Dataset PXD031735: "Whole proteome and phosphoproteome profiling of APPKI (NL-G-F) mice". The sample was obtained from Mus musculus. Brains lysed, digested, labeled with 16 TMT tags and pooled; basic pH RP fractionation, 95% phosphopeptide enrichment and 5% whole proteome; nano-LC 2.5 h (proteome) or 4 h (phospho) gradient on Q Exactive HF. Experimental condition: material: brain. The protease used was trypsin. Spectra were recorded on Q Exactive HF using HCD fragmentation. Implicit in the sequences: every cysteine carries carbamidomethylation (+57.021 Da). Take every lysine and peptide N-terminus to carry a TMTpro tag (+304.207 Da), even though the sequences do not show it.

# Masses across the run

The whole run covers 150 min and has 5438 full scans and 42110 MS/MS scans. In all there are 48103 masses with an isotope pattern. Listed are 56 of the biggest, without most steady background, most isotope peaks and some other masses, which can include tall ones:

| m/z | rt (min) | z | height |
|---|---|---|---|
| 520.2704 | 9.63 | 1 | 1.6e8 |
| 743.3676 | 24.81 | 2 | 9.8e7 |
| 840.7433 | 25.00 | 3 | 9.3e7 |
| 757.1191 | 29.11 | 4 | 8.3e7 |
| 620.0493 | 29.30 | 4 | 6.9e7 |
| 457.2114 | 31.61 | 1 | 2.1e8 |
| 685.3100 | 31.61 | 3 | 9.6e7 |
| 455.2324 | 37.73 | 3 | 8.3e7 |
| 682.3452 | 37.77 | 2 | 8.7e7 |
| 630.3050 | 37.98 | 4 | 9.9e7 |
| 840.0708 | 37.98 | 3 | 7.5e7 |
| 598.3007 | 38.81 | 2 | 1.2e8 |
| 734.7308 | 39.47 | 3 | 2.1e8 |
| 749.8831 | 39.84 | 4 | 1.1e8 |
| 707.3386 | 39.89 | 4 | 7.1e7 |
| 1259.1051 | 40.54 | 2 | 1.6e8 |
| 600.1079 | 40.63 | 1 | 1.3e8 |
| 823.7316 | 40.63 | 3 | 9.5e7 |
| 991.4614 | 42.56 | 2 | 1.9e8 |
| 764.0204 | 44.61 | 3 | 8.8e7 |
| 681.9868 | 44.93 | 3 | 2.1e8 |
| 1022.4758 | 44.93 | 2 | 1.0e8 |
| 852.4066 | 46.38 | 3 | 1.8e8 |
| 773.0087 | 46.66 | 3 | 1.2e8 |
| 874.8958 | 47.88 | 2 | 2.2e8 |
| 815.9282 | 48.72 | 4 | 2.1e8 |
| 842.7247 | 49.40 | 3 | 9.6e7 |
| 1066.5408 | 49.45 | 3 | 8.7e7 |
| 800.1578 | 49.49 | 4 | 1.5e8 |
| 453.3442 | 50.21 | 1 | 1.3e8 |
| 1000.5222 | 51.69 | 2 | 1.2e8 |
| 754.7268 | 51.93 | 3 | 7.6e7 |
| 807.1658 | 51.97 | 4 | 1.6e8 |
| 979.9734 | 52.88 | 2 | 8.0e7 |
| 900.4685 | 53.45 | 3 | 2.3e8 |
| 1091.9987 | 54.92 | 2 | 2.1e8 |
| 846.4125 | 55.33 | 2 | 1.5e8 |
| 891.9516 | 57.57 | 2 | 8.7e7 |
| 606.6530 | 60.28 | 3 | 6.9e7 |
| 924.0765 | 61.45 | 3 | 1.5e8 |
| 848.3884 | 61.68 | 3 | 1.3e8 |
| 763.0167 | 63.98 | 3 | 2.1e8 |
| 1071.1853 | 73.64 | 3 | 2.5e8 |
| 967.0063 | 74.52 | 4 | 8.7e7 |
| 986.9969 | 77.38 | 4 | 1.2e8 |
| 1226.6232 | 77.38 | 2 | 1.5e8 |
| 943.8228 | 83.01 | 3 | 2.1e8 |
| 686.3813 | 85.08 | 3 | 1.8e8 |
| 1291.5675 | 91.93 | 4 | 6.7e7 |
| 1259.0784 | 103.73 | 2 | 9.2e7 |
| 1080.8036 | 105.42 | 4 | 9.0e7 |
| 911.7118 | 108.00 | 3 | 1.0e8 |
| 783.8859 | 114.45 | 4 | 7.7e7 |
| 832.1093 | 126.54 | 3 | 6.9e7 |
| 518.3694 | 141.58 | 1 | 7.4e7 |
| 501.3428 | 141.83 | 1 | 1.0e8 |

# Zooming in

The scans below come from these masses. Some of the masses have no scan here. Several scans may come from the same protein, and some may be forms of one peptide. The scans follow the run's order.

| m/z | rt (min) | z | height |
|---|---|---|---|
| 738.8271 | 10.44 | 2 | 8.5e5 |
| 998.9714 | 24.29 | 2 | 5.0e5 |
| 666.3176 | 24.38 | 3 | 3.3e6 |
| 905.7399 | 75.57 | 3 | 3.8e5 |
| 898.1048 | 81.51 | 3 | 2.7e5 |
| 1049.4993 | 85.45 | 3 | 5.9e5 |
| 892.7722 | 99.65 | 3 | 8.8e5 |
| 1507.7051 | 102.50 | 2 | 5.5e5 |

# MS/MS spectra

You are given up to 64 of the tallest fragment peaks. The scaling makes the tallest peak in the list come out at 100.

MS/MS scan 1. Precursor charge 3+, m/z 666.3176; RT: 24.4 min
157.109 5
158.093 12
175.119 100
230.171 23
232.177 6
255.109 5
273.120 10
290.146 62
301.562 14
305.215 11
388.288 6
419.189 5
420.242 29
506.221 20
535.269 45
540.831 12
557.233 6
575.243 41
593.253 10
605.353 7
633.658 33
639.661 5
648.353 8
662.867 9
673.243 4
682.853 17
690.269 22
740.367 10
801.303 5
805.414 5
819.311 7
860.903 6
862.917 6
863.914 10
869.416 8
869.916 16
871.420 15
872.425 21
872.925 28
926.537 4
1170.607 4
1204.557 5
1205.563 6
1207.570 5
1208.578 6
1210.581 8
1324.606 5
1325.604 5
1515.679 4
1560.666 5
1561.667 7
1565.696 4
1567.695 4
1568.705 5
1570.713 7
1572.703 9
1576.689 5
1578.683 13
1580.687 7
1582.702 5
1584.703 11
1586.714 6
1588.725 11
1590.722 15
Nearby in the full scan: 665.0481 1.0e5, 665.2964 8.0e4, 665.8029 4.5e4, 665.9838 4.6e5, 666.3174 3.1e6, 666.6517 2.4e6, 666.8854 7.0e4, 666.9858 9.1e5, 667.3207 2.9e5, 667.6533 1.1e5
Top hit: DDLKEDS[Phospho]SEDR
Match probability: 95%
Protein: Brevican core protein (Bcan, Q61361)
Explained peaks:
157.11 y_1-H2O
158.09 y_1-NH3
175.12 y_1
273.12 y_2-NH3
290.15 y_2
305.22 cleaved tag
419.19 y_3
420.24 b_1
506.22 y_4
535.27 b_2
540.83 b_4^2
575.24 y_5-H3PO4
605.35 b_5^2
633.66 precursor-H3PO4^3
648.35 b_3
662.87 b_6^2
682.85 y_9-H3PO4^2
690.27 y_6-H3PO4
740.37 y_10-H3PO4^2
805.41 b_9-H3PO4^2
819.31 y_7-H3PO4
1560.67 y_10-NH3
1561.67 y_10-NH3 M+1

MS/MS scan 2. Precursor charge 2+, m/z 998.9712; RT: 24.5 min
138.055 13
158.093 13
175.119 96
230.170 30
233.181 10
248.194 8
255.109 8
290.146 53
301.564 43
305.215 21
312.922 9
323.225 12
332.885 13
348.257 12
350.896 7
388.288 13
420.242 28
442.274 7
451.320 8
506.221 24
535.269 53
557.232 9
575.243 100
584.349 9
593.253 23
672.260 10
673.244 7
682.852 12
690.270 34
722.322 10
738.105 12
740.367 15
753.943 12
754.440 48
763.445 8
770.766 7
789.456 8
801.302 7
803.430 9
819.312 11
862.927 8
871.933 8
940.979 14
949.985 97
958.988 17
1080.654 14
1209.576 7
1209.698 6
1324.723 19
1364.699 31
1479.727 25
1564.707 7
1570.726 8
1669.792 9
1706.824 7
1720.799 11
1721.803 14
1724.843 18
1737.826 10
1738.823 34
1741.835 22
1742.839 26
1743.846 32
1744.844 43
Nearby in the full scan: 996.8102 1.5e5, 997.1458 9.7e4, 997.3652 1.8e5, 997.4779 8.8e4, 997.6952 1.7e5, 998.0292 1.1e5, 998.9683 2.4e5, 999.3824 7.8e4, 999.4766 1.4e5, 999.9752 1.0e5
The same neutral mass as scan 1, at another charge and at about the same time. The peaks in common include that scan's b_1, b_2, y_1, y_2 and y_4.
Top hit: DDLKEDS[Phospho]SEDR
Match probability: 95%
Protein: Brevican core protein (Bcan, Q61361)
Explained peaks:
158.09 y_1-NH3
175.12 y_1
290.15 y_2
305.22 cleaved tag
420.24 b_1
506.22 y_4
535.27 b_2
575.24 y_5-H3PO4
682.85 y_9-H3PO4^2
690.27 y_6-H3PO4
740.37 y_10-H3PO4^2
819.31 y_7-H3PO4
862.93 b_10-H3PO4^2
949.99 precursor-H3PO4^2
1080.65 b_4
1209.70 b_5
1324.72 b_6
1364.70 y_9-H3PO4
1479.73 y_10-H3PO4
1724.84 b_10-H3PO4

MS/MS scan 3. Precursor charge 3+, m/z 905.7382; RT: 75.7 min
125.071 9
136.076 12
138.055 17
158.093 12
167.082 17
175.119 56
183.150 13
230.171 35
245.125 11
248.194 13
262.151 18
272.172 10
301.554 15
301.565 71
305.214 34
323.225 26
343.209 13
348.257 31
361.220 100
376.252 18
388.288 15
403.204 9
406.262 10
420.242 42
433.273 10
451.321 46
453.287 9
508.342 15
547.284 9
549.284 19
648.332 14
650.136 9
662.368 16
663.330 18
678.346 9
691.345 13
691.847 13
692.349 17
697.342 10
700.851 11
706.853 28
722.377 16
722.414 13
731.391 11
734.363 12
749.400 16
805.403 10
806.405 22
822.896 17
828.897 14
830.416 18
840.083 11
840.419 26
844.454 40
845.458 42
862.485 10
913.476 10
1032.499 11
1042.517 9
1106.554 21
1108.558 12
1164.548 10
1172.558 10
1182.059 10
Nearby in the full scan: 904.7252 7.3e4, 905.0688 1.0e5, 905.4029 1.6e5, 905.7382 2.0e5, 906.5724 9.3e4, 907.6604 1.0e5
Top hit: DELSLEDS[Phospho]SRGES[Phospho]PVTADVSR picked at isotope +2
Match probability: 50%
Lower-ranked matches: DELSLEDSS[Phospho]RGES[Phospho]PVTADVSR picked at isotope +2 50%
Too few site-determining ions to place the modification firmly.
Protein: Stromal interaction molecule 2 (Stim2, P83093)
Explained peaks under the best match:
158.09 y_1-NH3
175.12 y_1
245.13 y_2-NH3
262.15 y_2
305.21 cleaved tag
343.21 y_3-H2O
361.22 y_3
420.24 b_1
547.28 y_5
549.28 b_2
648.33 y_6
662.37 b_3
731.39 b_4-H2O
749.40 b_4
844.45 y_8
845.46 y_8 M+1
862.49 b_5
913.48 y_9-H3PO4
1042.52 y_10-H3PO4
1106.55 b_7

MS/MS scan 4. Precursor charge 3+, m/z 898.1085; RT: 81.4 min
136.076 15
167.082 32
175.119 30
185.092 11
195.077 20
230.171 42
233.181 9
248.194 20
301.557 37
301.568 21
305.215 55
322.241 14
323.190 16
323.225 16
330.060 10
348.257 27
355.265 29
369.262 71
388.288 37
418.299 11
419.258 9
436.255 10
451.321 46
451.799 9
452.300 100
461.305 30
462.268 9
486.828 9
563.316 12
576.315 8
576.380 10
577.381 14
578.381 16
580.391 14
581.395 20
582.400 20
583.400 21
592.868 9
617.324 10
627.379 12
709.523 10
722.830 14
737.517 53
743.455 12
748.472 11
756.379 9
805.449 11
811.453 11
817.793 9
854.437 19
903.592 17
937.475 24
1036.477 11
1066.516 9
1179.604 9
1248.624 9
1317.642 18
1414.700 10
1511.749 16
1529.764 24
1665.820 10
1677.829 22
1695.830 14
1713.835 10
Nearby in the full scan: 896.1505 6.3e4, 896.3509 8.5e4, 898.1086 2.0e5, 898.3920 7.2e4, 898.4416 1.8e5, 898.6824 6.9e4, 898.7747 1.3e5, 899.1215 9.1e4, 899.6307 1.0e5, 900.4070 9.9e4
Top hit: KPS[Phospho]PPSS[Phospho]LEM[Oxidation]YQTLSSR
Match probability: 75%
Lower-ranked matches: KPSPPS[Phospho]S[Phospho]LEM[Oxidation]YQTLSSR 5%; KPS[Phospho]PPS[Phospho]SLEM[Oxidation]YQTLSSR 5%
Too few site-determining ions to place the modification firmly.
Protein: Stromal interaction molecule 2 (Stim2, P83093)
Explained peaks under the best match:
136.08 Y immonium
175.12 y_1
305.22 cleaved tag
369.26 b_1^2
452.30 b_3-H3PO4^2
462.27 y_4
563.32 y_5
592.87 b_6-H3PO4^2
709.52 a_1
737.52 b_1
854.44 y_7
903.59 b_3-H3PO4
937.48 y_8-CH4SO
1066.52 y_9-CH4SO
1179.60 y_10-CH4SO

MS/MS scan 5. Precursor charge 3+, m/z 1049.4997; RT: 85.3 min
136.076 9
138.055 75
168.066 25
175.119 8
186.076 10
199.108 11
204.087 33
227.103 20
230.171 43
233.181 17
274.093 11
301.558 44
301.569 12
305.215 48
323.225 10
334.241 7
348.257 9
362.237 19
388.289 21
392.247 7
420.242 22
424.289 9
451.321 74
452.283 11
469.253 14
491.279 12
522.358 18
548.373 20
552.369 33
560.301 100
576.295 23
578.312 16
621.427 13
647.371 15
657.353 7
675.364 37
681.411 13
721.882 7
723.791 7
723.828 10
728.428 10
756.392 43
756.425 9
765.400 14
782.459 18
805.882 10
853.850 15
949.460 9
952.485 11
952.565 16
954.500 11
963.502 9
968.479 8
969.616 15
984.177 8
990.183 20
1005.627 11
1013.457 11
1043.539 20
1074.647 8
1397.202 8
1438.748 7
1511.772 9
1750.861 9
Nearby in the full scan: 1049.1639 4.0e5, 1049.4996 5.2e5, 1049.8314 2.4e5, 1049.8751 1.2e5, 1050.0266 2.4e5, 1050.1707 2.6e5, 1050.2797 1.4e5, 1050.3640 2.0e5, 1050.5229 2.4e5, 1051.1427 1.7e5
Top hit: GESPVT[Phospho]ADVSRGS[Phospho]PECVGLTETK picked at isotope +2
Match probability: 75%
Lower-ranked matches: GES[Phospho]PVTADVSRGS[Phospho]PECVGLTETK picked at isotope +2 15%; GESPVT[Phospho]ADVS[Phospho]RGSPECVGLTETK picked at isotope +2 5%
Too few site-determining ions to place the modification firmly.
Protein: Stromal interaction molecule 2 (Stim2, P83093)
Explained peaks under the best match:
305.22 cleaved tag
334.24 a_1
362.24 b_1
451.32 y_1
491.28 b_2
552.37 y_2
560.30 b_3-H2O
578.31 b_3
647.37 a_4
657.35 b_4-H2O
675.36 b_4
681.41 y_3
721.88 b_12-H3PO4^2
756.43 b_5-H2O
782.46 y_4
952.57 y_6
1043.54 b_8-H3PO4

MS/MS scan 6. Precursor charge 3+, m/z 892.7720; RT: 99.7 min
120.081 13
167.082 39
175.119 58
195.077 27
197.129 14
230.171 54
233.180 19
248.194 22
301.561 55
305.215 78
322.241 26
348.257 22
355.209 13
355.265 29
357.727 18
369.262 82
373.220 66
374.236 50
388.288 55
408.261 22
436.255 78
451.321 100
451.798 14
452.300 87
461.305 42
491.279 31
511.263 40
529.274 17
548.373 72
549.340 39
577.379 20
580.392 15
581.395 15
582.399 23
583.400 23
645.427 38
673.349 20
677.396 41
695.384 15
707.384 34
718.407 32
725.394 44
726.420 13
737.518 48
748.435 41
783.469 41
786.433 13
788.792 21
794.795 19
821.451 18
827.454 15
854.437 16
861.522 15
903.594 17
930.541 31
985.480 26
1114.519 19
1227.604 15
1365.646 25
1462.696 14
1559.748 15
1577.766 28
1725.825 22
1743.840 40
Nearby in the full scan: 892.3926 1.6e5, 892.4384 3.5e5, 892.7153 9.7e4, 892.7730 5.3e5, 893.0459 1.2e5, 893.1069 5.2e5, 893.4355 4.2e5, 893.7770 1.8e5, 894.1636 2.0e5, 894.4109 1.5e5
Top hit: KPS[Phospho]PPSS[Phospho]LEMYQTLSSR
Match probability: 60%
Lower-ranked matches: KPS[Phospho]PPS[Phospho]SLEMYQTLSSR 25%
Too few site-determining ions to place the modification firmly.
Protein: Stromal interaction molecule 2 (Stim2, P83093)
Explained peaks under the best match:
175.12 y_1
305.22 cleaved tag
369.26 b_1^2
452.30 b_3-H3PO4^2
737.52 b_1
854.44 y_7
903.59 b_3-H3PO4
985.48 y_8
1114.52 y_9
1227.60 y_10
1577.77 y_14-H3PO4

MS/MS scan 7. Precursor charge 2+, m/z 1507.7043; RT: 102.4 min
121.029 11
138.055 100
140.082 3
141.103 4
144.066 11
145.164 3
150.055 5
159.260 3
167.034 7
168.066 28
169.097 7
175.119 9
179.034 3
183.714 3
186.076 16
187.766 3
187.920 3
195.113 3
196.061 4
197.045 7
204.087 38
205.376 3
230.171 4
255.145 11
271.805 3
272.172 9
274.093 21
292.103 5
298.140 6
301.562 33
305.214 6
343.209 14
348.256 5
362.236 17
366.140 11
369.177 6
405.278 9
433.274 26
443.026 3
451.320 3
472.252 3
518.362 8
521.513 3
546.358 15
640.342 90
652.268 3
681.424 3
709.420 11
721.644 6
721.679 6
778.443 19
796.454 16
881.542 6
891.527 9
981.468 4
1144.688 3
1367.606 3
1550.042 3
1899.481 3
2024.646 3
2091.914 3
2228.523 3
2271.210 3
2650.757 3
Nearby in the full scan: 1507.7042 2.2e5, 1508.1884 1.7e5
Top hit: GAIYSIPISEDGGGGSST[Phospho]PEDPAEAPR
Match probability: 30%
Lower-ranked matches: GAIYSIPIS[Phospho]EDGGGGSSTPEDPAEAPR 20%; GAIYSIPISEDGGGGSS[Phospho]TPEDPAEAPR 20%; GAIYSIPISEDGGGGS[Phospho]STPEDPAEAPR 15%
Too few site-determining ions to place the modification firmly.
Protein: Brevican core protein (Bcan, Q61361)
Explained peaks under the best match:
175.12 y_1
255.15 y_2-NH3
272.17 y_2
298.14 internal PAE
305.21 cleaved tag
343.21 y_3
362.24 b_1
369.18 internal PAEA
405.28 a_2
433.27 b_2
472.25 y_4
518.36 a_3
546.36 b_3
640.34 y_6
681.42 a_4
709.42 b_4
778.44 b_5-H2O
796.45 b_5
891.53 b_6-H2O
981.47 y_9

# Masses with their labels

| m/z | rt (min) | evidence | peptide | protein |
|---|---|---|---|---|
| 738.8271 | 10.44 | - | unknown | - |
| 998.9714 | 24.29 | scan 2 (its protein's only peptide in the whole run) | DDLKEDS[Phospho]SEDR | Bcan (rests on one peptide) |
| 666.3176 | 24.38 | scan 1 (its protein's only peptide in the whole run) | DDLKEDS[Phospho]SEDR | Bcan (rests on one peptide) |
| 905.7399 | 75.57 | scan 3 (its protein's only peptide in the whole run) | DELSLEDS[Phospho]SRGES[Phospho]PVTADVSR picked at isotope +2 (site uncertain) | Stim2 (rests on one peptide) |
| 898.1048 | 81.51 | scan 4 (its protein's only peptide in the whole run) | KPS[Phospho]PPSS[Phospho]LEM[Oxidation]YQTLSSR (site uncertain) | Stim2 (rests on one peptide) |
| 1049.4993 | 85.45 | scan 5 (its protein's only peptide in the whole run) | GESPVT[Phospho]ADVSRGS[Phospho]PECVGLTETK picked at isotope +2 (site uncertain) | Stim2 (rests on one peptide) |
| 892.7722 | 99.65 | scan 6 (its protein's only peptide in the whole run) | KPS[Phospho]PPSS[Phospho]LEMYQTLSSR (site uncertain) | Stim2 (rests on one peptide) |
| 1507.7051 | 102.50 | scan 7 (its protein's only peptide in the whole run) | GAIYSIPISEDGGGGSST[Phospho]PEDPAEAPR (site uncertain) | Bcan (rests on one peptide) |

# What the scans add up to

- Scans 1, 2 and 7: 2 peptides of Brevican core protein (Bcan, Q61361). These scans cover residues 23-33 and 398-424 of its 883 residues.
- Scans 3, 4, 5 and 6: 3 peptides of Stromal interaction molecule 2 (Stim2, P83093). These scans cover residues 607-623 and 628-660 of its 746 residues.